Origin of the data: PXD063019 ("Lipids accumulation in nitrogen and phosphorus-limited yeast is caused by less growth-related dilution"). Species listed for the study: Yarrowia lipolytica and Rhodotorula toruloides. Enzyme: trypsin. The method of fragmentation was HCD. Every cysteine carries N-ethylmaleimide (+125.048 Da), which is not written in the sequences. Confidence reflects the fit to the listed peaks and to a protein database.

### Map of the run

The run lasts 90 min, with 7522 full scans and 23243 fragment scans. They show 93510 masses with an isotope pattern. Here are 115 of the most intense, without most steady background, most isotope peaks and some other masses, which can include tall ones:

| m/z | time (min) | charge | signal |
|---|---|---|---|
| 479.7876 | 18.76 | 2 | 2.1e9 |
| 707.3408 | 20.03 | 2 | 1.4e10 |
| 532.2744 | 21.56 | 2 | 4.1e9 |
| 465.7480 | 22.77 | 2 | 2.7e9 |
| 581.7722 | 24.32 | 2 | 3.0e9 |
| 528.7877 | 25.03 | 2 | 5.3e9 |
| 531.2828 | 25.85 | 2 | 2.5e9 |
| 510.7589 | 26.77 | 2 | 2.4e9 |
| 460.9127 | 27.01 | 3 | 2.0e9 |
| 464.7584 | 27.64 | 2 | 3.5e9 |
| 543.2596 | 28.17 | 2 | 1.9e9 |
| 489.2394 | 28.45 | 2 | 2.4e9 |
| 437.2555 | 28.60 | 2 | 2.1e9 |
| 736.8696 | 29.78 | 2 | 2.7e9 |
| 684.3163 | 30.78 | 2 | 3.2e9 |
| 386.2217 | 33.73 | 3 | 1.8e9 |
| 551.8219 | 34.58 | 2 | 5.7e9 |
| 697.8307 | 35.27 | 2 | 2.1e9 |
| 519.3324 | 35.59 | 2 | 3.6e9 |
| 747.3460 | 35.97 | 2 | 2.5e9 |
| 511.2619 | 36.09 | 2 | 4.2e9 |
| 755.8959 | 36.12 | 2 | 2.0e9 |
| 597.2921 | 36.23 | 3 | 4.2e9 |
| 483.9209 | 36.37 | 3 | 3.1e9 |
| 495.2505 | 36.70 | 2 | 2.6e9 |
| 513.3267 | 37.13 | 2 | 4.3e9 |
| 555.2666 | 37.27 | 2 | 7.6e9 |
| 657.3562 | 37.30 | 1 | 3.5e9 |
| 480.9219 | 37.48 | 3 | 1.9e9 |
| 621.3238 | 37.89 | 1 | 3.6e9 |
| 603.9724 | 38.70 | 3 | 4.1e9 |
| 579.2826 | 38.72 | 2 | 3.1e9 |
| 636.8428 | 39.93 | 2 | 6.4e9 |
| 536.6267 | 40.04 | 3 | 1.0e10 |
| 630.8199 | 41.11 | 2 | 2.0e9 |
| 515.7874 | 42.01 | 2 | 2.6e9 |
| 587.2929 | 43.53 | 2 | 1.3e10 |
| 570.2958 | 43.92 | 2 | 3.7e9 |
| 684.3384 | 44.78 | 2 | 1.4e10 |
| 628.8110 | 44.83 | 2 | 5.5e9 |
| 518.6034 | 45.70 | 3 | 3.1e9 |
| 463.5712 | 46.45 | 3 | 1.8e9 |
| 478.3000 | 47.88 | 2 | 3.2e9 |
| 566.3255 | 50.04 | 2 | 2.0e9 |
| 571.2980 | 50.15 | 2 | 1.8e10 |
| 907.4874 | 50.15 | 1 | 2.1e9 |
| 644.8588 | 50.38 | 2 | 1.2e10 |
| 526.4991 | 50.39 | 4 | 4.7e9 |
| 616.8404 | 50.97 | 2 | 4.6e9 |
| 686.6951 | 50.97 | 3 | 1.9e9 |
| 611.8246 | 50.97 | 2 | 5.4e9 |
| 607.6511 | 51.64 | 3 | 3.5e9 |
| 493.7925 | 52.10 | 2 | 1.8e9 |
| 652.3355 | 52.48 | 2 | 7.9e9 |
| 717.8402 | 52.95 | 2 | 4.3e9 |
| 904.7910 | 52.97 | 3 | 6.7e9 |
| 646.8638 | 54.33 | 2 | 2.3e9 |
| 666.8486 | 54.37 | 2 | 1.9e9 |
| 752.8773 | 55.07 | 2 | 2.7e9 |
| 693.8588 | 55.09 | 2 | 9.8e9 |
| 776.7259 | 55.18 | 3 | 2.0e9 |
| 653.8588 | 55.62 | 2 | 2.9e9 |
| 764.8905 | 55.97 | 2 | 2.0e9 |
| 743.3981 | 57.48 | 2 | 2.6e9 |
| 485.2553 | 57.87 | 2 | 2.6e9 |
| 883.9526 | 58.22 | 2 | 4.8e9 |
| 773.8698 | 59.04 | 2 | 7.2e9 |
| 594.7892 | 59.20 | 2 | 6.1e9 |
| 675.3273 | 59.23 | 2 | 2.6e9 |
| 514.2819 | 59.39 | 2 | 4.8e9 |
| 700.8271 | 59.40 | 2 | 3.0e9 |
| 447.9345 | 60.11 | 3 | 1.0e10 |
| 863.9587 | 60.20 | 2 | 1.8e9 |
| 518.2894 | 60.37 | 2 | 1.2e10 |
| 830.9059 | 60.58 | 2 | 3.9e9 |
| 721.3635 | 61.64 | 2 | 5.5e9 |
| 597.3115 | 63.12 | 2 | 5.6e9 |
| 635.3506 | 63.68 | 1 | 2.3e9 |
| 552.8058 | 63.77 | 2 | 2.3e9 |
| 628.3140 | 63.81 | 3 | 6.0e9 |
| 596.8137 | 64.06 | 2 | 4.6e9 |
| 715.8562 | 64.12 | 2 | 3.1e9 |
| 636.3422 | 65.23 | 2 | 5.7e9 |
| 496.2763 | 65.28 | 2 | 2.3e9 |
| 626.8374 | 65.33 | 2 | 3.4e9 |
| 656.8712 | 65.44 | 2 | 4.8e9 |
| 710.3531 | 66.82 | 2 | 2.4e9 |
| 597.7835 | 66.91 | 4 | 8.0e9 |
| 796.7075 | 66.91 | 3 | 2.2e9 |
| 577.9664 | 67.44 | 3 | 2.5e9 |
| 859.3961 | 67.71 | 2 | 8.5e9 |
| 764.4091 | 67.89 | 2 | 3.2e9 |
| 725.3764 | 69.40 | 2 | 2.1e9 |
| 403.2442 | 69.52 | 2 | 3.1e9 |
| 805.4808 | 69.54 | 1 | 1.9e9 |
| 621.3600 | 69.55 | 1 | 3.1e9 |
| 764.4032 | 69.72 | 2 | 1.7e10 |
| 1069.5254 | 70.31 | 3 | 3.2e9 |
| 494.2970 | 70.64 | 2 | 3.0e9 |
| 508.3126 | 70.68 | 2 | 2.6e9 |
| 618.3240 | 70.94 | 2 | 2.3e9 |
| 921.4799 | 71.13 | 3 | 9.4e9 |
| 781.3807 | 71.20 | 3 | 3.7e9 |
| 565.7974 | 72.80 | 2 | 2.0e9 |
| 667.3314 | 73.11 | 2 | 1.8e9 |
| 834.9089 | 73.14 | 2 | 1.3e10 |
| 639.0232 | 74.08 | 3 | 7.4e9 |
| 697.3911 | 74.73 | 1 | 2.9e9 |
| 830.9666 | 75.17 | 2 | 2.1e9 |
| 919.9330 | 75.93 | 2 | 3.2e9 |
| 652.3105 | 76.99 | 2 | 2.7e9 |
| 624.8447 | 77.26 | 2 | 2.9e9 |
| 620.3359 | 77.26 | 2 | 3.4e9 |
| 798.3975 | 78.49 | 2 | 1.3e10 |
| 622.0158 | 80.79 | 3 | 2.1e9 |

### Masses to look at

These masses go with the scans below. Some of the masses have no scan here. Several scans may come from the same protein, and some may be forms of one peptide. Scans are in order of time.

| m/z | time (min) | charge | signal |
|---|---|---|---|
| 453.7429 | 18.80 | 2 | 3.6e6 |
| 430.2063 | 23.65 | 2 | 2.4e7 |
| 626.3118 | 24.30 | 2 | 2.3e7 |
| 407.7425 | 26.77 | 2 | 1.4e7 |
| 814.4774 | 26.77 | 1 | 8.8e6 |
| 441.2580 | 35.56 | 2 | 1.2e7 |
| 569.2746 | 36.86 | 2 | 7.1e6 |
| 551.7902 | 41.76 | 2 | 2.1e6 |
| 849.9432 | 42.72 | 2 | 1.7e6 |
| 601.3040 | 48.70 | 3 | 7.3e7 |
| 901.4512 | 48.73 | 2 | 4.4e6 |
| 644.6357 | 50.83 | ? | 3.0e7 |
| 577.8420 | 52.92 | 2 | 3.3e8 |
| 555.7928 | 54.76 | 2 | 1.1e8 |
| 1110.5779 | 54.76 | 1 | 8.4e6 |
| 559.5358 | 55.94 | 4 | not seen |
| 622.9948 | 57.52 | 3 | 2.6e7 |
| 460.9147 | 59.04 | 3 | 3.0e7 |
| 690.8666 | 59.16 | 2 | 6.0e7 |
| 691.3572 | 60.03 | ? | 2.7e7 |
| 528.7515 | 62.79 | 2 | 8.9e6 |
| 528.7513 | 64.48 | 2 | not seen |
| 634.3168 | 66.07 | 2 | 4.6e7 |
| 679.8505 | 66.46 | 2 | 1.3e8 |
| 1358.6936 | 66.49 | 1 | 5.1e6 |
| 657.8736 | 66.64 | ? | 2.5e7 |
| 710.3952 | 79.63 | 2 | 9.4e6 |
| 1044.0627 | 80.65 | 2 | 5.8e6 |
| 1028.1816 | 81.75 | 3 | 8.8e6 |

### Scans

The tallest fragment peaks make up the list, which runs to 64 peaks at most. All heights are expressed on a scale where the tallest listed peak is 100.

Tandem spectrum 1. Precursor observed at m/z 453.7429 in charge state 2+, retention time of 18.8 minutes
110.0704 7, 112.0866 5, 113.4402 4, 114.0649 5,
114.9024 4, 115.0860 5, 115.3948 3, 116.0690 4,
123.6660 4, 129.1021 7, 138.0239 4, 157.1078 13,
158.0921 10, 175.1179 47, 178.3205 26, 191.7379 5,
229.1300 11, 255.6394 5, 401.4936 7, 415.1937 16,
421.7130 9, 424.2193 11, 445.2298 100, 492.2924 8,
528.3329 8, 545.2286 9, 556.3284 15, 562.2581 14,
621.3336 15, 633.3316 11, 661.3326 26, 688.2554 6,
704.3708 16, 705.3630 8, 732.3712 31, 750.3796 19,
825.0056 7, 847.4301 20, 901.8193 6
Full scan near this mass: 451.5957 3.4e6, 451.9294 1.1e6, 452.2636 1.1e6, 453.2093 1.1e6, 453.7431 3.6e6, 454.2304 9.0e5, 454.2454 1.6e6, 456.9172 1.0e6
Candidate peptides:
1. REEFVAR, 0.99
Peak annotations:
m/z 112.09: immonium R-NH3
m/z 157.11: y_1-H2O
m/z 158.09: y_1-NH3
m/z 175.12: y_1
m/z 229.13: y_2-NH3
m/z 415.19: b_3
m/z 445.23: p-NH3(2+)
m/z 492.29: y_4
m/z 545.23: b_4-NH3
m/z 562.26: b_4
m/z 621.33: y_5
m/z 633.33: a_5
m/z 661.33: b_5
m/z 704.37: a_6
m/z 732.37: b_6
m/z 750.38: y_6

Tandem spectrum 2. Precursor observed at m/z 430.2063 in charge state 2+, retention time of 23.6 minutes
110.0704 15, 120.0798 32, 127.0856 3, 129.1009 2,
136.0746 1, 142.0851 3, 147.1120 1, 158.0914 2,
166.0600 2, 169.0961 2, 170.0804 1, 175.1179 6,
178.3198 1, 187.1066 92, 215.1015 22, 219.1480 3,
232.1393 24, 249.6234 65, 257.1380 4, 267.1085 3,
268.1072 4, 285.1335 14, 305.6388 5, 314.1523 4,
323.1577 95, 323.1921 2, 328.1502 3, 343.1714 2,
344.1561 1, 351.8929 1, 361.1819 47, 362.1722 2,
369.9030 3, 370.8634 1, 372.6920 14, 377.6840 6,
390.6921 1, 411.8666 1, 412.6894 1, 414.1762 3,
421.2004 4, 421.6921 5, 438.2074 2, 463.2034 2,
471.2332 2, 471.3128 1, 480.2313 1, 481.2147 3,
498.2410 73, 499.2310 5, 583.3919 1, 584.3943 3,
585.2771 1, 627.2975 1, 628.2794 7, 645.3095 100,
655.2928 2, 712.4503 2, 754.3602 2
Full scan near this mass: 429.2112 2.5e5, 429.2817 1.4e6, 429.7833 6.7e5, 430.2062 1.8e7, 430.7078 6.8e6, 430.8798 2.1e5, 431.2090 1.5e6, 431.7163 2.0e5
Candidate peptides:
1. DVFHEGR, 0.99
Peak annotations:
m/z 110.07: immonium H
m/z 120.08: immonium F
m/z 158.09: y_1-NH3
m/z 175.12: y_1
m/z 187.11: a_2
m/z 215.10: b_2
m/z 232.14: y_2
m/z 249.62: y_4(2+)
m/z 257.14: internal FH-CO
m/z 267.11: internal HE
m/z 285.13: internal FH
m/z 305.64: b_5-H2O(2+)
m/z 314.15: y_5-H2O(2+)
m/z 323.16: y_5(2+)
m/z 343.17: y_3-H2O
m/z 344.16: b_3-H2O
m/z 361.18: y_3
m/z 362.17: b_3
m/z 372.69: y_6(2+)
m/z 414.18: internal FHE
m/z 421.20: p-H2O(2+)
m/z 421.69: p-NH3(2+)
m/z 471.23: a_4
m/z 480.23: y_4-H2O
m/z 481.21: b_4-H2O
m/z 498.24: y_4
m/z 499.23: b_4
m/z 627.30: y_5-H2O
m/z 628.28: b_5
m/z 645.31: y_5

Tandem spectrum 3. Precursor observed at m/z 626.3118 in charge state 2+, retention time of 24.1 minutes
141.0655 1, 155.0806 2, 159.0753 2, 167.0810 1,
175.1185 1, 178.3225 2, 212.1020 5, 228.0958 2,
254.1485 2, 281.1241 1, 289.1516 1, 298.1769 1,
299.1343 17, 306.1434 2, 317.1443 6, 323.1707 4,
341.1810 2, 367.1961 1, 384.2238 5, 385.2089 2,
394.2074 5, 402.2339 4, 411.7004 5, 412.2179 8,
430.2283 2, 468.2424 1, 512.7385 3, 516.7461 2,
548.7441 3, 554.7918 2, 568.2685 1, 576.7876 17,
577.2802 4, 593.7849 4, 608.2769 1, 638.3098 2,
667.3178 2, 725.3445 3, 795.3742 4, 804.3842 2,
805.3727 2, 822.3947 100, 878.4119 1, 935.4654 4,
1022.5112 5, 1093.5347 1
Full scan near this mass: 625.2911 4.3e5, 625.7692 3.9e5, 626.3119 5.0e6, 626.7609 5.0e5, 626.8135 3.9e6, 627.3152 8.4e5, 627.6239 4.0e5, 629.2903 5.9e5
Candidate peptides:
1. ASASIPSTSTSSR, 0.99
Peak annotations:
m/z 141.07: b_2-H2O
m/z 159.08: b_2
m/z 175.12: y_1
m/z 212.10: b_3-H2O
m/z 289.15: a_4
m/z 298.18: internal SIP
m/z 299.13: b_4-H2O
m/z 317.14: b_4
m/z 385.21: internal SIPS
m/z 402.23: a_5
m/z 411.70: y_8(2+)
m/z 412.22: b_5-H2O
m/z 430.23: b_5
m/z 468.24: y_9(2+)
m/z 638.31: y_6
m/z 725.34: y_7
m/z 804.38: y_8-H2O
m/z 805.37: y_8-NH3
m/z 822.39: y_8
m/z 1022.51: y_10
m/z 1093.53: y_11

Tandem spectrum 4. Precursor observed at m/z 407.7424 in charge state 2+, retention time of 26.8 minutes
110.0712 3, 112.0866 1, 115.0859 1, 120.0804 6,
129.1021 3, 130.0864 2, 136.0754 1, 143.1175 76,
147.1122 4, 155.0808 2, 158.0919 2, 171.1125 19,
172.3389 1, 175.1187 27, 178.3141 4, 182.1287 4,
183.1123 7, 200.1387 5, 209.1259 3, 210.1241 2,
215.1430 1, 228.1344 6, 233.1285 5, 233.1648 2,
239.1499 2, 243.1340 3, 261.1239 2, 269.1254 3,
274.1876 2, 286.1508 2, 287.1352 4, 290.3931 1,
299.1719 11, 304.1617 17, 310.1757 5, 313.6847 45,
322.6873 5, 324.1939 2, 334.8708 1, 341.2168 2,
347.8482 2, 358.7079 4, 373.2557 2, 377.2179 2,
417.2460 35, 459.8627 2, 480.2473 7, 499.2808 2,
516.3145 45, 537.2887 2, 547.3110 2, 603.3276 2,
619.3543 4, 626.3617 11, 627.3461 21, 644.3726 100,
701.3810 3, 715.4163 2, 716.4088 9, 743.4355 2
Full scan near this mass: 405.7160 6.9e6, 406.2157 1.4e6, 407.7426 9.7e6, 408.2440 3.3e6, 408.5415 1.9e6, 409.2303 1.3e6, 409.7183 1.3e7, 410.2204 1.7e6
Candidate peptides:
1. AVQVIER, 0.90
Peak annotations:
m/z 112.09: immonium R-NH3
m/z 143.12: a_2
m/z 158.09: y_1-NH3
m/z 171.11: b_2
m/z 175.12: y_1
m/z 200.14: internal VQ-CO
m/z 228.13: internal VQ
m/z 243.13: internal IE
m/z 286.15: y_2-H2O
m/z 287.14: y_2-NH3
m/z 299.17: b_3
m/z 304.16: y_2
m/z 313.68: y_5-H2O(2+)
m/z 322.69: y_5(2+)
m/z 341.22: internal QVI
m/z 417.25: y_3
m/z 516.31: y_4
m/z 626.36: y_5-H2O
m/z 627.35: y_5-NH3
m/z 644.37: y_5
m/z 743.44: y_6

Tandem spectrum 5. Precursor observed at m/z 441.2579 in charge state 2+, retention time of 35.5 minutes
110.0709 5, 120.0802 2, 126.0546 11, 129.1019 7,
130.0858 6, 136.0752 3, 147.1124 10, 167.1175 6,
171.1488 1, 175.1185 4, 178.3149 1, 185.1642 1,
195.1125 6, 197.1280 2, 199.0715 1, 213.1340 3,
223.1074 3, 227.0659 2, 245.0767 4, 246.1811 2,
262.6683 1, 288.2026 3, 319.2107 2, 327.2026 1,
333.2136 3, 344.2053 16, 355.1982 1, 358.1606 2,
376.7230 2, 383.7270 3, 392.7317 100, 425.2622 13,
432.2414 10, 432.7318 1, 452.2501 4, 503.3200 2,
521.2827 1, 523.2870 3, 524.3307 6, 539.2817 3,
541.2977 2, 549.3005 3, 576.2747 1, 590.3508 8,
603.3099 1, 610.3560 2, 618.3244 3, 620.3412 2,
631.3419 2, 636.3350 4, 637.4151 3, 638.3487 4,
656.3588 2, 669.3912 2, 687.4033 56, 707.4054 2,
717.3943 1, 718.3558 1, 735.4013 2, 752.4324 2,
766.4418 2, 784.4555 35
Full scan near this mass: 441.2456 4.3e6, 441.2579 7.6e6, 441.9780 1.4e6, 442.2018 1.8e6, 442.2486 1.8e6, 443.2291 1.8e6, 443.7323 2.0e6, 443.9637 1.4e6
Candidate peptides:
1. PPPSGLSVK, 0.99
Peak annotations:
m/z 129.10: y_1-H2O
m/z 130.09: y_1-NH3
m/z 147.11: y_1
m/z 167.12: a_2
m/z 195.11: b_2
m/z 246.18: y_2
m/z 333.21: y_3
m/z 344.21: y_7(2+)
m/z 355.20: internal PSGL
m/z 383.73: y_8-H2O(2+)
m/z 392.73: y_8(2+)
m/z 452.25: internal PPSGL
m/z 503.32: y_5
m/z 539.28: internal PPSGLS
m/z 541.30: internal PSGLSV
m/z 549.30: b_6
m/z 590.35: y_6
m/z 618.32: b_7-H2O
m/z 636.34: b_7
m/z 669.39: y_7-H2O
m/z 687.40: y_7
m/z 707.41: a_8
m/z 717.39: b_8-H2O
m/z 735.40: b_8
m/z 766.44: y_8-H2O
m/z 784.46: y_8

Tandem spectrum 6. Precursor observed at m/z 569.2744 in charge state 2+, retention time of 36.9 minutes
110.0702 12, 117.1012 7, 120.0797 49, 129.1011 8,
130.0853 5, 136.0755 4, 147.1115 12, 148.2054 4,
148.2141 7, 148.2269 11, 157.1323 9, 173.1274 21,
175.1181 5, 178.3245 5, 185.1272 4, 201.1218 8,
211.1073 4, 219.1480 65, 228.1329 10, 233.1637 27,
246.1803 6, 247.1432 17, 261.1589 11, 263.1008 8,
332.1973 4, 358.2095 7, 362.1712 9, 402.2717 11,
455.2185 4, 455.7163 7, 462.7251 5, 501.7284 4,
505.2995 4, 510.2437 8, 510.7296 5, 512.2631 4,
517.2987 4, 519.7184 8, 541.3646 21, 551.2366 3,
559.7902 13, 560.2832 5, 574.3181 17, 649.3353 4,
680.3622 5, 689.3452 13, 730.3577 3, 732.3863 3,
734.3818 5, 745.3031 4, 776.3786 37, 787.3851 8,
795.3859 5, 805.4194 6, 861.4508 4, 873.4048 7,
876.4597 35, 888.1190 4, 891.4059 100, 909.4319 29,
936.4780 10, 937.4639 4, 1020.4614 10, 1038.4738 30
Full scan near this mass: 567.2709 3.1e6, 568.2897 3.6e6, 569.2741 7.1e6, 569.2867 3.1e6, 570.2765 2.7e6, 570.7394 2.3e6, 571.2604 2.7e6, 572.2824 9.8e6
Candidate peptides:
1. VFDSN[Deamidated]GDGVVK, 0.99
Peak annotations:
m/z 120.08: immonium F
m/z 129.10: y_1-H2O
m/z 130.09: y_1-NH3
m/z 147.11: y_1
m/z 219.15: a_2
m/z 246.18: y_2
m/z 247.14: b_2
m/z 263.10: internal FD
m/z 362.17: b_3
m/z 402.27: y_4
m/z 510.73: y_10-H2O(2+)
m/z 517.30: y_5
m/z 574.32: y_6
m/z 689.35: y_7
m/z 776.38: y_8
m/z 891.41: y_9
m/z 1020.46: y_10-H2O
m/z 1038.47: y_10

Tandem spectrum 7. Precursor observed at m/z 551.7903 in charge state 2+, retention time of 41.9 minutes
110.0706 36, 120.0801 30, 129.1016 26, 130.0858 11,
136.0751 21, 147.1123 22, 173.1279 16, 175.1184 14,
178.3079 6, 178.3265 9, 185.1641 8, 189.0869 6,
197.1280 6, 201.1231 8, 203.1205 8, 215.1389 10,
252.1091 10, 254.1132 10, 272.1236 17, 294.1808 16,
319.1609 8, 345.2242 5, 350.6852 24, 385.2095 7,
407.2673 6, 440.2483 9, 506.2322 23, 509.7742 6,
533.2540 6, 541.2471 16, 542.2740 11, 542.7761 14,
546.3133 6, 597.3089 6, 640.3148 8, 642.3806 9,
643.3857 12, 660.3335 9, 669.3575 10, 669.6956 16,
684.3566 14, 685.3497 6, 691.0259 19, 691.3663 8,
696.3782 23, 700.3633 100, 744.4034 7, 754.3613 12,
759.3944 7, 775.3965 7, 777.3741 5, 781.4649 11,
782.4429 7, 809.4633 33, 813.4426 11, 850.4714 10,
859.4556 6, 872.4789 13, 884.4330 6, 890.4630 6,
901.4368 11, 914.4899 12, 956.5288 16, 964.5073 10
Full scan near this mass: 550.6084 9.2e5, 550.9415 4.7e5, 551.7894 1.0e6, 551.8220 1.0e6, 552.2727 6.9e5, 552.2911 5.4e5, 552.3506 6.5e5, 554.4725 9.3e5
Candidate peptides:
1. TSTLPEELGR, 0.99
Peak annotations:
m/z 175.12: y_1
m/z 189.09: b_2
m/z 272.12: b_3-H2O
m/z 345.22: y_3
m/z 350.69: y_6(2+)
m/z 385.21: b_4-H2O
m/z 700.36: y_6
m/z 813.44: y_7
m/z 914.49: y_8

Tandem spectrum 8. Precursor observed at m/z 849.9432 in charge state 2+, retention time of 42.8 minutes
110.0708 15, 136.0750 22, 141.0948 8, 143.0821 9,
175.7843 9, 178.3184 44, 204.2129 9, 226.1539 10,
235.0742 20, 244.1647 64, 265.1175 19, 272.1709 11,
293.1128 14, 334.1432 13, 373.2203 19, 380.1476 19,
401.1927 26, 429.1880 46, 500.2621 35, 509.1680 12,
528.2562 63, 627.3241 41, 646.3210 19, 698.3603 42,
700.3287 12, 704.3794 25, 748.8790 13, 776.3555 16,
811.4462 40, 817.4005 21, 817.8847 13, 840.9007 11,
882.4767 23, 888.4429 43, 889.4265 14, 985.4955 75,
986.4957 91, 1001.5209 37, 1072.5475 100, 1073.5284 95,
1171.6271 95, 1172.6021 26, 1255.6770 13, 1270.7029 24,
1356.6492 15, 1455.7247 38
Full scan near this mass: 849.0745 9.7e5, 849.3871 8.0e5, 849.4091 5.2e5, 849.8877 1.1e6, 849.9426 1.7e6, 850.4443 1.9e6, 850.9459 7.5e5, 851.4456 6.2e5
Candidate peptides:
1. AGYHVVAIAGSSQDVPK, 0.99
Peak annotations:
m/z 110.07: immonium H
m/z 136.08: immonium Y
m/z 226.15: y_2-H2O
m/z 244.16: y_2
m/z 401.19: a_4
m/z 429.19: b_4
m/z 500.26: a_5
m/z 528.26: b_5
m/z 627.32: b_6
m/z 698.36: b_7
m/z 704.38: y_14(2+)
m/z 811.45: b_8
m/z 817.40: y_8
m/z 882.48: b_9
m/z 888.44: y_9
m/z 1001.52: y_10
m/z 1072.55: y_11
m/z 1171.63: y_12
m/z 1270.70: y_13
m/z 1356.65: b_14
m/z 1455.72: b_15

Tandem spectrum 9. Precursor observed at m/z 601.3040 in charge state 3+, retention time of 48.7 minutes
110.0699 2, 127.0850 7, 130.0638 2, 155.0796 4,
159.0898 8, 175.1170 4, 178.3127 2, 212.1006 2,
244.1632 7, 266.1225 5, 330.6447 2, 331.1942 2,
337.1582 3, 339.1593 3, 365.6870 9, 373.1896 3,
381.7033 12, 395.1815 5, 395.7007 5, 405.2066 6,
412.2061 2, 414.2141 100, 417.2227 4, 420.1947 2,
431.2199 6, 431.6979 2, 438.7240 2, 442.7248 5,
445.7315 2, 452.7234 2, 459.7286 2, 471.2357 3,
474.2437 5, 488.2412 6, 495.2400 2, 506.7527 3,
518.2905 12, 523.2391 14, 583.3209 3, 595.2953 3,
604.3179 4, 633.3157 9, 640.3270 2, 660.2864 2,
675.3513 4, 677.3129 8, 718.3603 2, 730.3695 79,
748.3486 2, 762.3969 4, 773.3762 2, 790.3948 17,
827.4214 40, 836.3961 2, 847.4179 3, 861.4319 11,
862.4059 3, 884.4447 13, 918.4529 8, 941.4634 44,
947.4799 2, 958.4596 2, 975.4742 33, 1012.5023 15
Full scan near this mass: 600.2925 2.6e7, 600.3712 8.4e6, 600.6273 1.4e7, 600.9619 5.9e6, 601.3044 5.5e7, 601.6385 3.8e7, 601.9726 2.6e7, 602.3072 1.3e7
Candidate peptides:
1. WAHQPGLAGGPPDLTER, 0.99
Peak annotations:
m/z 110.07: immonium H
m/z 127.09: internal PG-CO
m/z 155.08: internal PG
m/z 159.09: immonium W
m/z 175.12: y_1
m/z 212.10: internal GGP
m/z 266.12: internal HQ
m/z 330.64: b_6-NH3(2+)
m/z 337.16: internal AHQ
m/z 339.16: b_6(2+)
m/z 365.69: y_6(2+)
m/z 395.18: b_3
m/z 395.70: b_7(2+)
m/z 405.21: y_3
m/z 414.21: y_7(2+)
m/z 420.19: internal HQPG
m/z 431.22: b_8(2+)
m/z 442.72: y_8(2+)
m/z 459.73: b_9(2+)
m/z 471.24: y_9(2+)
m/z 488.24: b_10(2+)
m/z 495.24: a_4
m/z 506.75: y_10(2+)
m/z 518.29: y_4
m/z 523.24: b_4
m/z 595.30: p-H2O(3+)
m/z 633.32: y_5
m/z 640.33: y_13(2+)
m/z 660.29: b_6-NH3
m/z 677.31: b_6
m/z 730.37: y_6
m/z 762.40: a_7
m/z 773.38: b_7-NH3
m/z 790.39: b_7
m/z 827.42: y_7
m/z 861.43: b_8
m/z 884.44: y_8
m/z 918.45: b_9
m/z 941.46: y_9
m/z 947.48: a_10
m/z 975.47: b_10
m/z 1012.50: y_10

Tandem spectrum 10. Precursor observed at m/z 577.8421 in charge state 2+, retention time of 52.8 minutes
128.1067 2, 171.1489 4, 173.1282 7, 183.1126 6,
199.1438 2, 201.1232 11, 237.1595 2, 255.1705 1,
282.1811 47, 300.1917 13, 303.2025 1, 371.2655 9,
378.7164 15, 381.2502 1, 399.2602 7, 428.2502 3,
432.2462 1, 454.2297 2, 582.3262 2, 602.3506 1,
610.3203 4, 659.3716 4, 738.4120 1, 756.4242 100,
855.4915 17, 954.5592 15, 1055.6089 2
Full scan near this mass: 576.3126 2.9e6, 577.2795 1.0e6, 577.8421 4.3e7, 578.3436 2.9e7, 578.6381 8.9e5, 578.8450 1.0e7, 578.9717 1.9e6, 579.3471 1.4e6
Candidate peptides:
1. VTVVPGGLEGVK, 0.99
Peak annotations:
m/z 171.15: internal VV-CO
m/z 173.13: a_2
m/z 183.11: b_2-H2O
m/z 199.14: internal VV
m/z 201.12: b_2
m/z 282.18: b_3-H2O
m/z 300.19: b_3
m/z 303.20: y_3
m/z 371.27: a_4
m/z 378.72: y_8(2+)
m/z 381.25: b_4-H2O
m/z 399.26: b_4
m/z 428.25: y_9(2+)
m/z 432.25: y_4
m/z 454.23: internal PGGLE
m/z 602.35: y_6
m/z 659.37: y_7
m/z 738.41: y_8-H2O
m/z 756.42: y_8
m/z 855.49: y_9
m/z 954.56: y_10
m/z 1055.61: y_11

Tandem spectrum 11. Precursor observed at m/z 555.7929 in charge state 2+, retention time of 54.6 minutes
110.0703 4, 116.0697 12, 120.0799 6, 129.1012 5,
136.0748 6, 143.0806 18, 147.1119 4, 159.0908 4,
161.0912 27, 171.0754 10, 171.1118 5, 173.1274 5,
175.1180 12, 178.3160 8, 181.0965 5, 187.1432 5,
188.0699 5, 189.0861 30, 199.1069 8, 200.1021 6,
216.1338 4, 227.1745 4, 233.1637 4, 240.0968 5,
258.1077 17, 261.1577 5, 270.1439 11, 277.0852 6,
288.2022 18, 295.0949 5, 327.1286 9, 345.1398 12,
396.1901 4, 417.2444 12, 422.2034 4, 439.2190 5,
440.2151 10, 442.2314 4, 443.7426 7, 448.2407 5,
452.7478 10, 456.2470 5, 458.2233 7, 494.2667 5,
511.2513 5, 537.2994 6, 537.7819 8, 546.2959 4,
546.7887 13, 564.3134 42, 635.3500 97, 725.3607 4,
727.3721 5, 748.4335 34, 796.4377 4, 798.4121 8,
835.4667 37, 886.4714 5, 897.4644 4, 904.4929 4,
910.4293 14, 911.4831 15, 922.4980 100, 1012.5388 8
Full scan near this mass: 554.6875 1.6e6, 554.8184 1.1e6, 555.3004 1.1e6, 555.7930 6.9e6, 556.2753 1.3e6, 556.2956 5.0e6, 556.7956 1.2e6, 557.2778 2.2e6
Candidate peptides:
1. STSSLAFEIR, 0.99
Peak annotations:
m/z 120.08: immonium F
m/z 161.09: a_2
m/z 171.08: b_2-H2O
m/z 175.12: y_1
m/z 189.09: b_2
m/z 258.11: b_3-H2O
m/z 288.20: y_2
m/z 345.14: b_4-H2O
m/z 417.24: y_3
m/z 452.75: y_8-H2O(2+)
m/z 458.22: b_5-H2O
m/z 546.79: p-H2O(2+)
m/z 564.31: y_4
m/z 635.35: y_5
m/z 748.43: y_6
m/z 835.47: y_7
m/z 904.49: y_8-H2O
m/z 922.50: y_8

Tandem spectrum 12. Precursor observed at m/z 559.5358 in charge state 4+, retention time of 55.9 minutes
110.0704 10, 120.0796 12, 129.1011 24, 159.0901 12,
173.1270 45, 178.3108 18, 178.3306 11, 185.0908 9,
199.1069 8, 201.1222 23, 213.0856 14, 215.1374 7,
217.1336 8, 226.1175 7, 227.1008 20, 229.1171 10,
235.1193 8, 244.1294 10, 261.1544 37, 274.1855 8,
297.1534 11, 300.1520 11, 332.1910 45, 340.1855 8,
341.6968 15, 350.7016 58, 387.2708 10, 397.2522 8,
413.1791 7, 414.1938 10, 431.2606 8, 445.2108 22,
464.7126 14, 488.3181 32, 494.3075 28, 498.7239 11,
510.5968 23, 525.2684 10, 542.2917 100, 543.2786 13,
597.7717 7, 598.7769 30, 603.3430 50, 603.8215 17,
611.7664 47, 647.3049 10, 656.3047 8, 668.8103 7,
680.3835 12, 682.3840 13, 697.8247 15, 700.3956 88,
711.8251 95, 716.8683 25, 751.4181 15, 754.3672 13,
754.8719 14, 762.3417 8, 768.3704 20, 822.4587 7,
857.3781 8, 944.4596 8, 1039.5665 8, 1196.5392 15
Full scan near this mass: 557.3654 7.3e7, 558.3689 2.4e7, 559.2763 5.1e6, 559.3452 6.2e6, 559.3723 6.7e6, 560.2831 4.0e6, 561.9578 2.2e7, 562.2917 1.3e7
Candidate peptides:
1. TVYAHQIMHDPEIPDTIVR, 0.99
Peak annotations:
m/z 110.07: immonium H
m/z 173.13: a_2
m/z 185.09: internal DP-CO
m/z 199.11: internal PE-CO
m/z 201.12: b_2
m/z 213.09: internal DP
m/z 215.14: internal TI
m/z 227.10: internal PE
m/z 274.19: y_2
m/z 340.19: internal PEI
m/z 341.70: y_6-H2O(2+)
m/z 350.70: y_6(2+)
m/z 387.27: y_3
m/z 488.32: y_4
m/z 598.78: b_10(2+)
m/z 603.34: y_5
m/z 647.30: b_11(2+)
m/z 682.38: y_6-H2O
m/z 700.40: y_6
m/z 711.83: b_12(2+)
m/z 768.37: b_13(2+)
m/z 944.46: b_8
m/z 1039.57: y_9
m/z 1196.54: b_10

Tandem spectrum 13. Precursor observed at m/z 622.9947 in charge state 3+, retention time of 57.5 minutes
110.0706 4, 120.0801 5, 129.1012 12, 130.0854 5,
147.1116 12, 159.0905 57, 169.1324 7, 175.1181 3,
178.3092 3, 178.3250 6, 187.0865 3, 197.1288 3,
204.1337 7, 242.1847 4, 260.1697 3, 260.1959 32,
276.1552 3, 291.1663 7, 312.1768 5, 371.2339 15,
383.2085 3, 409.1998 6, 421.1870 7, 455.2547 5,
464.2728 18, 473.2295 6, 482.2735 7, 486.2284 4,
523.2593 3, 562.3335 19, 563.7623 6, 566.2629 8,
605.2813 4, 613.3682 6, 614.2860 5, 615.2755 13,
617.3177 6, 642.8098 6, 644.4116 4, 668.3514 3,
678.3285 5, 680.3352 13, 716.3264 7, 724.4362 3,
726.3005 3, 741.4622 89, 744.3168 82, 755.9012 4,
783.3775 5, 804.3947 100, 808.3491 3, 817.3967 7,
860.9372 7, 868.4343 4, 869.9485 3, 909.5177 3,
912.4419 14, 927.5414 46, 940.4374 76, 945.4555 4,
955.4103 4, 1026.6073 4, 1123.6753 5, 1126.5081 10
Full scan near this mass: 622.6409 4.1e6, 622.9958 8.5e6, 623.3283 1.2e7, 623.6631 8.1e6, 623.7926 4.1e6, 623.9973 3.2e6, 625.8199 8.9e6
Candidate peptides:
1. RAEEEEPVWPLRDLK, 0.99
Peak annotations:
m/z 129.10: y_1-H2O
m/z 130.09: y_1-NH3
m/z 147.11: y_1
m/z 159.09: immonium W
m/z 169.13: internal PV-CO
m/z 197.13: internal PV
m/z 242.18: y_2-H2O
m/z 260.20: y_2
m/z 371.23: y_6(2+)
m/z 383.21: internal PVW
m/z 421.19: b_7(2+)
m/z 464.27: y_7(2+)
m/z 482.27: internal PLRD
m/z 486.23: b_4
m/z 562.33: y_9(2+)
m/z 563.76: b_9(2+)
m/z 615.28: b_5
m/z 617.32: p-NH3(3+)
m/z 644.41: y_5
m/z 716.33: a_6
m/z 724.44: y_6-NH3
m/z 726.30: b_6-H2O
m/z 741.46: y_6
m/z 744.32: b_6
m/z 755.90: y_12(2+)
m/z 804.39: b_13(2+)
m/z 860.94: b_14(2+)
m/z 909.52: y_7-H2O
m/z 912.44: a_8
m/z 927.54: y_7
m/z 940.44: b_8
m/z 1026.61: y_8
m/z 1123.68: y_9
m/z 1126.51: b_9

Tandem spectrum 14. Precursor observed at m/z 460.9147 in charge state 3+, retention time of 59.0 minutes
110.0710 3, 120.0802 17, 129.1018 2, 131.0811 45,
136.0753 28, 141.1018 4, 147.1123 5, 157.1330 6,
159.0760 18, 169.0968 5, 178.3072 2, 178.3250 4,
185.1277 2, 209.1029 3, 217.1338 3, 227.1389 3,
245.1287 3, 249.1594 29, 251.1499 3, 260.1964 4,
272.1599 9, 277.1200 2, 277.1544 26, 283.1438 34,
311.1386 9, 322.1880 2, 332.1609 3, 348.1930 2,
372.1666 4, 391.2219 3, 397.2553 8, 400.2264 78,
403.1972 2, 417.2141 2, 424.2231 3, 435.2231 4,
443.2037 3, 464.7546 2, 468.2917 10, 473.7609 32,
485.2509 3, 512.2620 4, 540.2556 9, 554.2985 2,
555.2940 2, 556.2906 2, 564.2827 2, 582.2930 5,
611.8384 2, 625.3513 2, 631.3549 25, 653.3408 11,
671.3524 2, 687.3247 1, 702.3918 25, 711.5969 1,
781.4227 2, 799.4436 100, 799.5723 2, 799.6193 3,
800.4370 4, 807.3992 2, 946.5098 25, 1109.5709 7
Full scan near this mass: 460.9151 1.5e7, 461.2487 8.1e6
Candidate peptides:
1. SAIYFPAYAHLK, 0.99
Peak annotations:
m/z 110.07: immonium H
m/z 120.08: immonium F
m/z 129.10: y_1-H2O
m/z 131.08: a_2
m/z 136.08: immonium Y
m/z 141.10: internal PA-CO
m/z 147.11: y_1
m/z 157.13: internal AI-CO
m/z 159.08: b_2
m/z 169.10: internal PA
m/z 185.13: internal AI
m/z 209.10: internal AH
m/z 217.13: internal FP-CO
m/z 245.13: internal FP
m/z 249.16: internal IY-CO
m/z 251.15: internal HL
m/z 260.20: y_2
m/z 272.16: b_3
m/z 277.15: internal IY
m/z 283.14: internal YF-CO
m/z 311.14: internal YF
m/z 322.19: internal AHL
m/z 332.16: internal PAY
m/z 348.19: internal AIY
m/z 372.17: internal YAH
m/z 397.26: y_3
m/z 400.23: y_7(2+)
m/z 403.20: internal PAYA
m/z 417.21: b_4-H2O
m/z 424.22: internal IYF
m/z 435.22: b_4
m/z 443.20: internal AYAH
m/z 468.29: y_4
m/z 473.76: y_8(2+)
m/z 485.25: internal YAHL
m/z 540.26: internal PAYAH
m/z 554.30: a_5
m/z 555.29: y_9(2+)
m/z 564.28: b_5-H2O
m/z 582.29: b_5
m/z 611.84: y_10(2+)
m/z 631.35: y_5
m/z 653.34: internal PAYAHL
m/z 702.39: y_6
m/z 799.44: y_7
m/z 946.51: y_8
m/z 1109.57: y_9

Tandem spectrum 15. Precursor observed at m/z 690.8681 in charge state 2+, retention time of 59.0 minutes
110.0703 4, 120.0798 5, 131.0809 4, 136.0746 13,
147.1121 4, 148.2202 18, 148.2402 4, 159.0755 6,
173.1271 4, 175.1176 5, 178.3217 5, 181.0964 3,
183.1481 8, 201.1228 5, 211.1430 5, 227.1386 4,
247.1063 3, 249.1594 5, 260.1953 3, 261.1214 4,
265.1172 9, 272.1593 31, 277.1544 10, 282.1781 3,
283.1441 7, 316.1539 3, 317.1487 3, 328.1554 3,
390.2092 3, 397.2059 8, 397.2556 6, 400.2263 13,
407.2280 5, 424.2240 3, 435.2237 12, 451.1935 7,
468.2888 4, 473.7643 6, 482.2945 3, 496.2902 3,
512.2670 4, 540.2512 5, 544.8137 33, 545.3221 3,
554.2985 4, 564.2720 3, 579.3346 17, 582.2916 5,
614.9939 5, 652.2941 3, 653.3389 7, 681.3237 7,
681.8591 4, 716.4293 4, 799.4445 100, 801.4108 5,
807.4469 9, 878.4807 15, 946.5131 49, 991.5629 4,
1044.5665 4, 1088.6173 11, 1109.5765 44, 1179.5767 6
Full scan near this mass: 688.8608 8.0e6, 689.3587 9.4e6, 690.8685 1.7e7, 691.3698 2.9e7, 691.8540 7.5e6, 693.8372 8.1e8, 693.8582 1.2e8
The same neutral mass as scan 14, at another charge and at about the same time. Recurring here: scan 14's y_2, y_3, y_4, y_7, y_7(2+), y_8, y_8(2+) and y_9.
Candidate peptides:
1. SAIYFPAYAHLK, 0.99
Peak annotations:
m/z 110.07: immonium H
m/z 120.08: immonium F
m/z 131.08: a_2
m/z 136.07: immonium Y
m/z 147.11: y_1
m/z 159.08: b_2
m/z 249.16: internal IY-CO
m/z 260.20: y_2
m/z 272.16: b_3
m/z 277.15: internal IY
m/z 397.26: y_3
m/z 400.23: y_7(2+)
m/z 407.23: a_4
m/z 424.22: internal IYF
m/z 435.22: b_4
m/z 468.29: y_4
m/z 473.76: y_8(2+)
m/z 554.30: a_5
m/z 582.29: b_5
m/z 653.34: internal PAYAHL
m/z 681.86: p-H2O(2+)
m/z 799.44: y_7
m/z 946.51: y_8
m/z 1109.58: y_9

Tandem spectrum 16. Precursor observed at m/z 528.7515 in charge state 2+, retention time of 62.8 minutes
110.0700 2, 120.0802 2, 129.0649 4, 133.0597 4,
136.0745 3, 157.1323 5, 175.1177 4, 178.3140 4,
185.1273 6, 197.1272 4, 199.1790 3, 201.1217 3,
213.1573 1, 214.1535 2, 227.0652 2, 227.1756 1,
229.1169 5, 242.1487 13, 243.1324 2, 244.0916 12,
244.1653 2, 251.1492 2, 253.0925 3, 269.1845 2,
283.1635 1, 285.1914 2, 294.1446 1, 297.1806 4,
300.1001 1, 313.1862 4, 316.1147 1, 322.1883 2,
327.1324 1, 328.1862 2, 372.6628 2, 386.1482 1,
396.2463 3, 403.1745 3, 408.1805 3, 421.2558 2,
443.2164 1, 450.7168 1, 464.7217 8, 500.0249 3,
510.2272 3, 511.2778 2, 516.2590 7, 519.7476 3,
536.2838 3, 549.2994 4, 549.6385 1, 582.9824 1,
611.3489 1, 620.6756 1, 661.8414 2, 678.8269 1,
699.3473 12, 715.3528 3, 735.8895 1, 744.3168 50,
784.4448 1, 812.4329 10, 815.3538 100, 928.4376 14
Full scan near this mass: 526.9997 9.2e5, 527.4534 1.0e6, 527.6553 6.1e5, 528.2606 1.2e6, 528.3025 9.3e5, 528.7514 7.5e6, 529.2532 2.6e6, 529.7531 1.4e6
Candidate peptides:
1. GAIACLCR, 0.99
Peak annotations:
m/z 129.06: b_2
m/z 157.13: internal AI-CO
m/z 175.12: y_1
m/z 185.13: internal AI
m/z 214.15: a_3
m/z 242.15: b_3
m/z 285.19: a_4
m/z 300.10: internal AC
m/z 313.19: b_4
m/z 372.66: y_4(2+)
m/z 386.15: y_2-NH3
m/z 403.17: y_2
m/z 408.18: y_5(2+)
m/z 464.72: y_6(2+)
m/z 516.26: y_3
m/z 519.75: p-H2O(2+)
m/z 744.32: y_4
m/z 815.35: y_5
m/z 928.44: y_6

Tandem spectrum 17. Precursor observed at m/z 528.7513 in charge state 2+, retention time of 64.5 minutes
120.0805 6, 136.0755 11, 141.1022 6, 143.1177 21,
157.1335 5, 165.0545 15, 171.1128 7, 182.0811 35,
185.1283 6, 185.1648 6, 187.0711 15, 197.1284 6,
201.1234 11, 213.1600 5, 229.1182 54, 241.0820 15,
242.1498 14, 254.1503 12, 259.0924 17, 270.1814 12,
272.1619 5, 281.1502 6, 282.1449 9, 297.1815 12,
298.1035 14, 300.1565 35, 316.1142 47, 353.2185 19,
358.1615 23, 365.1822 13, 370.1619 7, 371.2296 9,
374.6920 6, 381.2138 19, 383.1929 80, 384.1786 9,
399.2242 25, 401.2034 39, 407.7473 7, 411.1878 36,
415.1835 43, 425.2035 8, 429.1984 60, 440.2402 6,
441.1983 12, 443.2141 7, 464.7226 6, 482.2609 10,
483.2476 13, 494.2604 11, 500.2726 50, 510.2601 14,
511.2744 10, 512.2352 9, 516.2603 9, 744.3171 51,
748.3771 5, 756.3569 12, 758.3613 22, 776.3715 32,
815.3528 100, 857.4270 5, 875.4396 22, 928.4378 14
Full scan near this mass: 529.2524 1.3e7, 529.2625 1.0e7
Same precursor as scan 16, but 2 min later. The peaks in common include scan 16's b_3, y_3, y_4, y_5, y_6 and y_6(2+).
Candidate peptides:
1. GAIACLCR, 0.99
Peak annotations:
m/z 242.15: b_3
m/z 464.72: y_6(2+)
m/z 516.26: y_3
m/z 744.32: y_4
m/z 815.35: y_5
m/z 928.44: y_6

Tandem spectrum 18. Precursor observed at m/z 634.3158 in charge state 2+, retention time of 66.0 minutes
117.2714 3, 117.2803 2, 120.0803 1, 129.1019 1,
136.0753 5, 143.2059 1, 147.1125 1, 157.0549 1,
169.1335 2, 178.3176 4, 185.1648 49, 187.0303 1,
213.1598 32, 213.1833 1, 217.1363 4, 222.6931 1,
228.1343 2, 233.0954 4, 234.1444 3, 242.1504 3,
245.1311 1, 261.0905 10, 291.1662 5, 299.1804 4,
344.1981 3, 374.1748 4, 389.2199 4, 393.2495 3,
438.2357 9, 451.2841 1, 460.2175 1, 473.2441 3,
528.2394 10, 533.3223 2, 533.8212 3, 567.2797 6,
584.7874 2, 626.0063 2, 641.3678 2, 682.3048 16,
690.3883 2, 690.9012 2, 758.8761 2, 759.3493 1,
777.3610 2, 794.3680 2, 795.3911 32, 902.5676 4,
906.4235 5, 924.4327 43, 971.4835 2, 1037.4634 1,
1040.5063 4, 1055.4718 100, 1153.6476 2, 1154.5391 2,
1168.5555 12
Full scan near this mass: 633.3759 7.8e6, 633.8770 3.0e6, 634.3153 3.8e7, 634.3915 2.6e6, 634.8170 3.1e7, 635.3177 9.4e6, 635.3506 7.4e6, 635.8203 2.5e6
Candidate peptides:
1. VLMELDEFGSK, 0.99
Peak annotations:
m/z 120.08: immonium F
m/z 129.10: y_1-H2O
m/z 147.11: y_1
m/z 185.16: a_2
m/z 213.16: b_2
m/z 217.14: internal LM-CO
m/z 233.10: internal ME-CO
m/z 234.14: y_2
m/z 245.13: internal LM
m/z 261.09: internal ME
m/z 291.17: y_3
m/z 344.20: b_3
m/z 374.17: internal LME
m/z 438.24: y_4
m/z 473.24: b_4
m/z 528.24: y_9(2+)
m/z 567.28: y_5
m/z 584.79: y_10(2+)
m/z 682.30: y_6
m/z 795.39: y_7
m/z 906.42: y_8-H2O
m/z 924.43: y_8
m/z 1037.46: y_9-H2O
m/z 1055.47: y_9
m/z 1168.56: y_10

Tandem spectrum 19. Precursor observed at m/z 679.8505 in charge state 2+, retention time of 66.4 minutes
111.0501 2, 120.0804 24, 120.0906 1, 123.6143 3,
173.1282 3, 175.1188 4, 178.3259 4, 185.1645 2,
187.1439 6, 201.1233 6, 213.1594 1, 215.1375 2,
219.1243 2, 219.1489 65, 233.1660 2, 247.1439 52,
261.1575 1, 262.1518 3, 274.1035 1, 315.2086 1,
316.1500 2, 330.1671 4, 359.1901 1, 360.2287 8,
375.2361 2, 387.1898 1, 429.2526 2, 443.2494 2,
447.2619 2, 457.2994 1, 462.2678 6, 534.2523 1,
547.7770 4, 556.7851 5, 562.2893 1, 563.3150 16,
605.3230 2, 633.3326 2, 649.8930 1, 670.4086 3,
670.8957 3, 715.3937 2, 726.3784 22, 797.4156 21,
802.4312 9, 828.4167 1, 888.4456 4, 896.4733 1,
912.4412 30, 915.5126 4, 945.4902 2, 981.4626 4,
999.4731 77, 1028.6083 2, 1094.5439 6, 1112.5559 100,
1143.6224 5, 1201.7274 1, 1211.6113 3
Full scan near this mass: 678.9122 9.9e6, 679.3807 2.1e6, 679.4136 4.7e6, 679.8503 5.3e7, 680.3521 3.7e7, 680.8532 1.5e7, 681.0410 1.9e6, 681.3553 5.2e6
Candidate peptides:
1. FVLSDAYTSLSR, 0.99
Peak annotations:
m/z 120.08: immonium F
m/z 173.13: internal LS-CO
m/z 175.12: y_1
m/z 185.16: internal VL-CO
m/z 201.12: internal LS
m/z 213.16: internal VL
m/z 219.15: a_2
m/z 247.14: b_2
m/z 262.15: y_2
m/z 274.10: internal SDA
m/z 316.15: internal LSD
m/z 360.23: b_3
m/z 375.24: y_3
m/z 387.19: internal LSDA
m/z 429.25: b_4-H2O
m/z 447.26: b_4
m/z 462.27: y_4
m/z 547.78: y_10-H2O(2+)
m/z 556.79: y_10(2+)
m/z 562.29: b_5
m/z 563.32: y_5
m/z 726.38: y_6
m/z 797.42: y_7
m/z 912.44: y_8
m/z 981.46: y_9-H2O
m/z 999.47: y_9
m/z 1094.54: y_10-H2O
m/z 1112.56: y_10

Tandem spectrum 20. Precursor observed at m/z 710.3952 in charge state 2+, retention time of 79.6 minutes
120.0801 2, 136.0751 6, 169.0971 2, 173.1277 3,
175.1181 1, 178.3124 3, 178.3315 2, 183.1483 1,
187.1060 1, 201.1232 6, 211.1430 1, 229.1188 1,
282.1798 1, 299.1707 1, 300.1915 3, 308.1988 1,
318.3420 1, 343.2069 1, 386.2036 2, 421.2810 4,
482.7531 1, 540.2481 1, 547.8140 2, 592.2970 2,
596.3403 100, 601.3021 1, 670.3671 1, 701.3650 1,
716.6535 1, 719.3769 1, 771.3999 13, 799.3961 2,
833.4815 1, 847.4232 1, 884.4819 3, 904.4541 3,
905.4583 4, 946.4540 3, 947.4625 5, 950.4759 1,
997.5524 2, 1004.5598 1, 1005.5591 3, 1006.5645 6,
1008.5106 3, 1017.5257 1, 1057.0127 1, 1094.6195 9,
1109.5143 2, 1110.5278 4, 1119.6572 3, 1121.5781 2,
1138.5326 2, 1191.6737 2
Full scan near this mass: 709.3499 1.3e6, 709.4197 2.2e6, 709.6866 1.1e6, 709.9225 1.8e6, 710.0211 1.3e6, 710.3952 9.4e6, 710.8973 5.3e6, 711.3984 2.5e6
Candidate peptides:
1. DIPPLLPEIQER, 0.99
Peak annotations:
m/z 175.12: y_1
m/z 183.15: internal IP-CO
m/z 201.12: a_2
m/z 211.14: internal IP
m/z 229.12: b_2
m/z 308.20: internal IPP
m/z 386.20: y_6(2+)
m/z 421.28: internal IPPL
m/z 547.81: y_9(2+)
m/z 596.34: y_10(2+)
m/z 771.40: y_6
m/z 884.48: y_7
m/z 1094.62: y_9
m/z 1191.67: y_10

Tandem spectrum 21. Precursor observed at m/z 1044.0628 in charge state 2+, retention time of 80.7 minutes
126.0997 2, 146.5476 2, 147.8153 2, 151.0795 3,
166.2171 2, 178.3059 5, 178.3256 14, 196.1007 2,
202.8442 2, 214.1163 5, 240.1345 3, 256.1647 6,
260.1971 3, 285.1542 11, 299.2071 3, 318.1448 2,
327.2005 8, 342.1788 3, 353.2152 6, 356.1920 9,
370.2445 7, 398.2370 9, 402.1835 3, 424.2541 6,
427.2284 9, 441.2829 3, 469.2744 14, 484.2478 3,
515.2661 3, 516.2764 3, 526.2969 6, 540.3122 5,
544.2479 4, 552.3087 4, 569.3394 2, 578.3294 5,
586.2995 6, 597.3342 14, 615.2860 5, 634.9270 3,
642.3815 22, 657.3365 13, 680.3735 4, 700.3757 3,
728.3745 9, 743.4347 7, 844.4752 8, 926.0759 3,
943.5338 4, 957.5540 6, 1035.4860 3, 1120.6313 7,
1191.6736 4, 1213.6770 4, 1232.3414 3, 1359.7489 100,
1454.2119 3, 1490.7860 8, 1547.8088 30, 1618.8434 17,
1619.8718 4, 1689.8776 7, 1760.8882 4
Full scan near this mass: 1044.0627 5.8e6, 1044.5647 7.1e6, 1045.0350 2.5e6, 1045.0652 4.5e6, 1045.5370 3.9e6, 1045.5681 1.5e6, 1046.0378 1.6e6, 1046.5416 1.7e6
Candidate peptides:
1. LAAAAAAGMPAAYLTTPADVIK, 0.99
Peak annotations:
m/z 214.12: internal AAA
m/z 240.13: internal PAA
m/z 256.16: b_3
m/z 260.20: y_2
m/z 285.15: internal AAAA
m/z 299.21: a_4
m/z 327.20: b_4
m/z 370.24: a_5
m/z 398.24: b_5
m/z 441.28: a_6
m/z 469.27: b_6
m/z 516.28: internal PAAYL
m/z 540.31: b_7
m/z 569.34: a_8
m/z 597.33: b_8
m/z 642.38: y_6
m/z 680.37: y_13(2+)
m/z 700.38: a_9
m/z 728.37: b_9
m/z 743.43: y_7
m/z 844.48: y_8
m/z 957.55: y_9
m/z 1120.63: y_10
m/z 1191.67: y_11
m/z 1359.75: y_13
m/z 1490.79: y_14
m/z 1547.81: y_15
m/z 1618.84: y_16
m/z 1689.88: y_17

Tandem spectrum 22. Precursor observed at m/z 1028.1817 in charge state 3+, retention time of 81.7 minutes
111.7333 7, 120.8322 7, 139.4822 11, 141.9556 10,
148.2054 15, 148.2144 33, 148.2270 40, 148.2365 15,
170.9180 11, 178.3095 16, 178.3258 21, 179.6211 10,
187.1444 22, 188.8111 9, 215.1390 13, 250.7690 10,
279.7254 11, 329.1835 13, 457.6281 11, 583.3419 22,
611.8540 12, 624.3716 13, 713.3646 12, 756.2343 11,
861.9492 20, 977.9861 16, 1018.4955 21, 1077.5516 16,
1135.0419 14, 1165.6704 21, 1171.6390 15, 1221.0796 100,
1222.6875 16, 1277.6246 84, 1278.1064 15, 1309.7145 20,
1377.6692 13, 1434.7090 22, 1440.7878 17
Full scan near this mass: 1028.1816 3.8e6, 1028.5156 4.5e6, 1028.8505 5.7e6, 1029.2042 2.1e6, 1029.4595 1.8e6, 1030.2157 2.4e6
Candidate peptides:
1. TLNSLLGDDQATMGGPAMSGPPQVIYAHLK, 0.90
Peak annotations:
m/z 187.14: a_2
m/z 215.14: b_2
m/z 329.18: b_3
m/z 583.34: y_10(2+)
m/z 611.85: y_11(2+)
m/z 624.37: b_6-H2O
m/z 861.95: y_17(2+)
m/z 977.99: y_19(2+)
m/z 1077.55: y_21(2+)
m/z 1135.04: y_22(2+)
m/z 1165.67: y_10
m/z 1221.08: y_24(2+)
m/z 1222.69: y_11
m/z 1277.62: y_25(2+)
m/z 1309.71: y_12
m/z 1377.67: y_27(2+)
m/z 1434.71: y_28(2+)
m/z 1440.79: y_13

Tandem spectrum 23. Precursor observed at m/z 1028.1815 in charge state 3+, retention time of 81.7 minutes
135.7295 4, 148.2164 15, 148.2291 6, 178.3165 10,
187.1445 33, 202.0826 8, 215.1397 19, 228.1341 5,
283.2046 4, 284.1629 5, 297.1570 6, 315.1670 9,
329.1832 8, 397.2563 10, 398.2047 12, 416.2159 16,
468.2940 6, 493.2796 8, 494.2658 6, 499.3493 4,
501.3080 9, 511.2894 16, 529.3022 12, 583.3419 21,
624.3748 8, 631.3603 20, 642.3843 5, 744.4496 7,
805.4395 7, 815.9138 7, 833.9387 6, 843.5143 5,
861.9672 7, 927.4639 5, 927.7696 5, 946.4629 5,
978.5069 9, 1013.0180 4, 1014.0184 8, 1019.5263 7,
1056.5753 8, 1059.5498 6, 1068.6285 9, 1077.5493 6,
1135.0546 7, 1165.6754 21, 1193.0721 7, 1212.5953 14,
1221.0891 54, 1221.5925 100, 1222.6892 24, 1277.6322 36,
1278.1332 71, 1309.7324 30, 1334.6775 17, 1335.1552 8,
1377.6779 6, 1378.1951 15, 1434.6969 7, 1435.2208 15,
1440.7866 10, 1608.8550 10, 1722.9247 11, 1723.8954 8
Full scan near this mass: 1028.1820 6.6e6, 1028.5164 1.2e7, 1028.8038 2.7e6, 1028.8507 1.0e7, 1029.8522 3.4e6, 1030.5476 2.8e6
The same precursor as scan 22 and at about the same time. The peaks in common include that scan's y_13, y_17(2+), y_21(2+), y_22(2+), y_24(2+), y_25(2+), y_27(2+) and y_28(2+).
Candidate peptides:
1. TLNSLLGDDQATMGGPAMSGPPQVIYAHLK, 0.99
Peak annotations:
m/z 187.14: a_2
m/z 202.08: internal NS
m/z 215.14: b_2
m/z 228.13: internal LN
m/z 297.16: internal LNS-H2O
m/z 315.17: internal LNS
m/z 329.18: b_3
m/z 397.26: y_3
m/z 398.20: b_4-H2O
m/z 416.22: b_4
m/z 468.29: y_4
m/z 501.31: a_5
m/z 511.29: b_5-H2O
m/z 529.30: b_5
m/z 583.34: y_10(2+)
m/z 624.37: b_6-H2O
m/z 631.36: y_5
m/z 642.38: b_6
m/z 744.45: y_6
m/z 843.51: y_7
m/z 861.97: y_17(2+)
m/z 927.46: y_18(2+)
m/z 1068.63: y_9
m/z 1077.55: y_21(2+)
m/z 1135.05: y_22(2+)
m/z 1165.68: y_10
m/z 1212.60: b_12-NH3
m/z 1221.09: y_24(2+)
m/z 1221.59: y_24(2+) M+1
m/z 1222.69: y_11
m/z 1277.63: y_25(2+)
m/z 1278.13: y_25(2+) M+1
m/z 1309.73: y_12
m/z 1377.68: y_27(2+)
m/z 1434.70: y_28(2+)
m/z 1440.79: y_13
m/z 1608.86: y_15
m/z 1722.92: y_17

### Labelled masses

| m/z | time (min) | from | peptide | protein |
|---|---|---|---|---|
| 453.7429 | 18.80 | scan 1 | REEFVAR | Structural maintenance of chromosomes protein (A0A2T0AAX7) |
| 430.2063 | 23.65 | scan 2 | DVFHEGR | Mitochondrial aspartate-glutamate transporter AGC1 (A0A0K3CJZ1) |
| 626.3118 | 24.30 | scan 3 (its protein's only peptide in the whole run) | ASASIPSTSTSSR | BY PROTMAP: gi|472585148|gb|EMS22714.1| cell cycle inhibitor, Nif1 [Rhodosporidium toruloides NP11] gi|647400087|emb|CDR45192.1| RHTO0S10e06524g1_1 [Rhodosporidium toruloides] (A0A0K3CJL3) (rests on one peptide) |
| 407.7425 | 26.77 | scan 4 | AVQVIER | Serine/threonine-protein kinase TOR (A0A0K3C9A5) |
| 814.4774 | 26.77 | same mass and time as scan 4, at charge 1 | AVQVIER | Serine/threonine-protein kinase TOR (A0A0K3C9A5) |
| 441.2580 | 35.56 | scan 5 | PPPSGLSVK | Mitochondrial aspartate-glutamate transporter AGC1 (A0A0K3CJZ1) |
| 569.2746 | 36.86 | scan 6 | VFDSN[Deamidated]GDGVVK | Mitochondrial aspartate-glutamate transporter AGC1 (A0A0K3CJZ1) |
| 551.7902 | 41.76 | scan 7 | TSTLPEELGR | Phospholipid-transporting ATPase (A0A2S9ZZP1) |
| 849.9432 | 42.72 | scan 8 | AGYHVVAIAGSSQDVPK | BY PROTMAP: gi|472582556|gb|EMS20234.1| zinc-binding oxidoreductase [Rhodosporidium toruloides NP11] gi|647399124|emb|CDR43607.1| RHTO0S08e03422g1_1 [Rhodosporidium toruloides] (A0A0K3CEK0) |
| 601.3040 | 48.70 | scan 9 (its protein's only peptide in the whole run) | WAHQPGLAGGPPDLTER | Uncharacterized protein (A0A2T0A8Q9) (rests on one peptide) |
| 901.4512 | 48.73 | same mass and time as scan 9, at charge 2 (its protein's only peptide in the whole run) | WAHQPGLAGGPPDLTER | Uncharacterized protein (A0A2T0A8Q9) (rests on one peptide) |
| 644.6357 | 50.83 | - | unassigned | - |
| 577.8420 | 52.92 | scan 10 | VTVVPGGLEGVK | BY PROTMAP: gi|472582556|gb|EMS20234.1| zinc-binding oxidoreductase [Rhodosporidium toruloides NP11] gi|647399124|emb|CDR43607.1| RHTO0S08e03422g1_1 [Rhodosporidium toruloides] (A0A0K3CEK0) |
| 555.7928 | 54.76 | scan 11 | STSSLAFEIR | BY PROTMAP: gi|472582556|gb|EMS20234.1| zinc-binding oxidoreductase [Rhodosporidium toruloides NP11] gi|647399124|emb|CDR43607.1| RHTO0S08e03422g1_1 [Rhodosporidium toruloides] (A0A0K3CEK0) |
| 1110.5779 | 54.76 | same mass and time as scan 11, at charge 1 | STSSLAFEIR | BY PROTMAP: gi|472582556|gb|EMS20234.1| zinc-binding oxidoreductase [Rhodosporidium toruloides NP11] gi|647399124|emb|CDR43607.1| RHTO0S08e03422g1_1 [Rhodosporidium toruloides] (A0A0K3CEK0) |
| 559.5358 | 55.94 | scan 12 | TVYAHQIMHDPEIPDTIVR | Phospholipid-transporting ATPase (A0A2S9ZZP1) |
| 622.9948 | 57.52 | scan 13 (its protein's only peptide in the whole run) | RAEEEEPVWPLRDLK | Protein phosphatase 1 regulatory subunit 7 (A0A0K3CIQ9) (rests on one peptide) |
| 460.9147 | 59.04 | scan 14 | SAIYFPAYAHLK | Mitochondrial aspartate-glutamate transporter AGC1 (A0A0K3CJZ1) |
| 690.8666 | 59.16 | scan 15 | SAIYFPAYAHLK | Mitochondrial aspartate-glutamate transporter AGC1 (A0A0K3CJZ1) |
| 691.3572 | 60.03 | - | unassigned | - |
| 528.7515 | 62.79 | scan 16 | GAIACLCR | Mitochondrial aspartate-glutamate transporter AGC1 (A0A0K3CJZ1) |
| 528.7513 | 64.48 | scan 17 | GAIACLCR | Mitochondrial aspartate-glutamate transporter AGC1 (A0A0K3CJZ1) |
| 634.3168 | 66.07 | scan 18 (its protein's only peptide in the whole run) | VLMELDEFGSK | RHTO0S01e08152g1_1 (A0A061AE74) (rests on one peptide) |
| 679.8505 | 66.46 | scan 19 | FVLSDAYTSLSR | Structural maintenance of chromosomes protein (A0A2T0AAX7) |
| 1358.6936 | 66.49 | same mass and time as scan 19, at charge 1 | FVLSDAYTSLSR | Structural maintenance of chromosomes protein (A0A2T0AAX7) |
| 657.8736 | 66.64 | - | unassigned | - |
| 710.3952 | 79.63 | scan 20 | DIPPLLPEIQER | Serine/threonine-protein kinase TOR (A0A0K3C9A5) |
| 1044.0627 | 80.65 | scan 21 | LAAAAAAGMPAAYLTTPADVIK | Mitochondrial aspartate-glutamate transporter AGC1 (A0A0K3CJZ1) |
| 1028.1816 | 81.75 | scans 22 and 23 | TLNSLLGDDQATMGGPAMSGPPQVIYAHLK | Serine/threonine-protein kinase TOR (A0A0K3C9A5) |

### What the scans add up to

- Scans 1 and 19: 2 peptides of Structural maintenance of chromosomes protein (AAT19DRAFT_14182, A0A2T0AAX7). These scans cover residues 79-90 and 292-298 of its 1246 residues.
- Scans 2, 5, 6, 14, 15, 16, 17 and 21: 6 peptides of Mitochondrial aspartate-glutamate transporter AGC1 (FGENESH: predicted gene_9.465, A0A0K3CJZ1). These scans cover residues 27-35, 131-141, 522-529, 534-545, 547-553 and 564-585 of its 693 residues.
- Scans 4, 20, 22 and 23: 3 peptides of Serine/threonine-protein kinase TOR (FGENESH: predicted gene_2.130, A0A0K3C9A5). These scans cover residues 422-433, 1558-1587 and 2312-2318 of its 2364 residues.
- Scans 7 and 12: 2 peptides of Phospholipid-transporting ATPase (AAT19DRAFT_10754, A0A2S9ZZP1). These scans cover residues 533-561 of its 1237 residues.
- Scans 8, 10 and 11: 3 peptides of BY PROTMAP: gi|472582556|gb|EMS20234.1| zinc-binding oxidoreductase [Rhodosporidium toruloides NP11] gi|647399124|emb|CDR43607.1| RHTO0S08e03422g1_1 [Rhodosporidium toruloides] (FGENESH: predicted gene_5.398, A0A0K3CEK0). These scans cover residues 168-184, 198-207 and 299-310 of its 337 residues.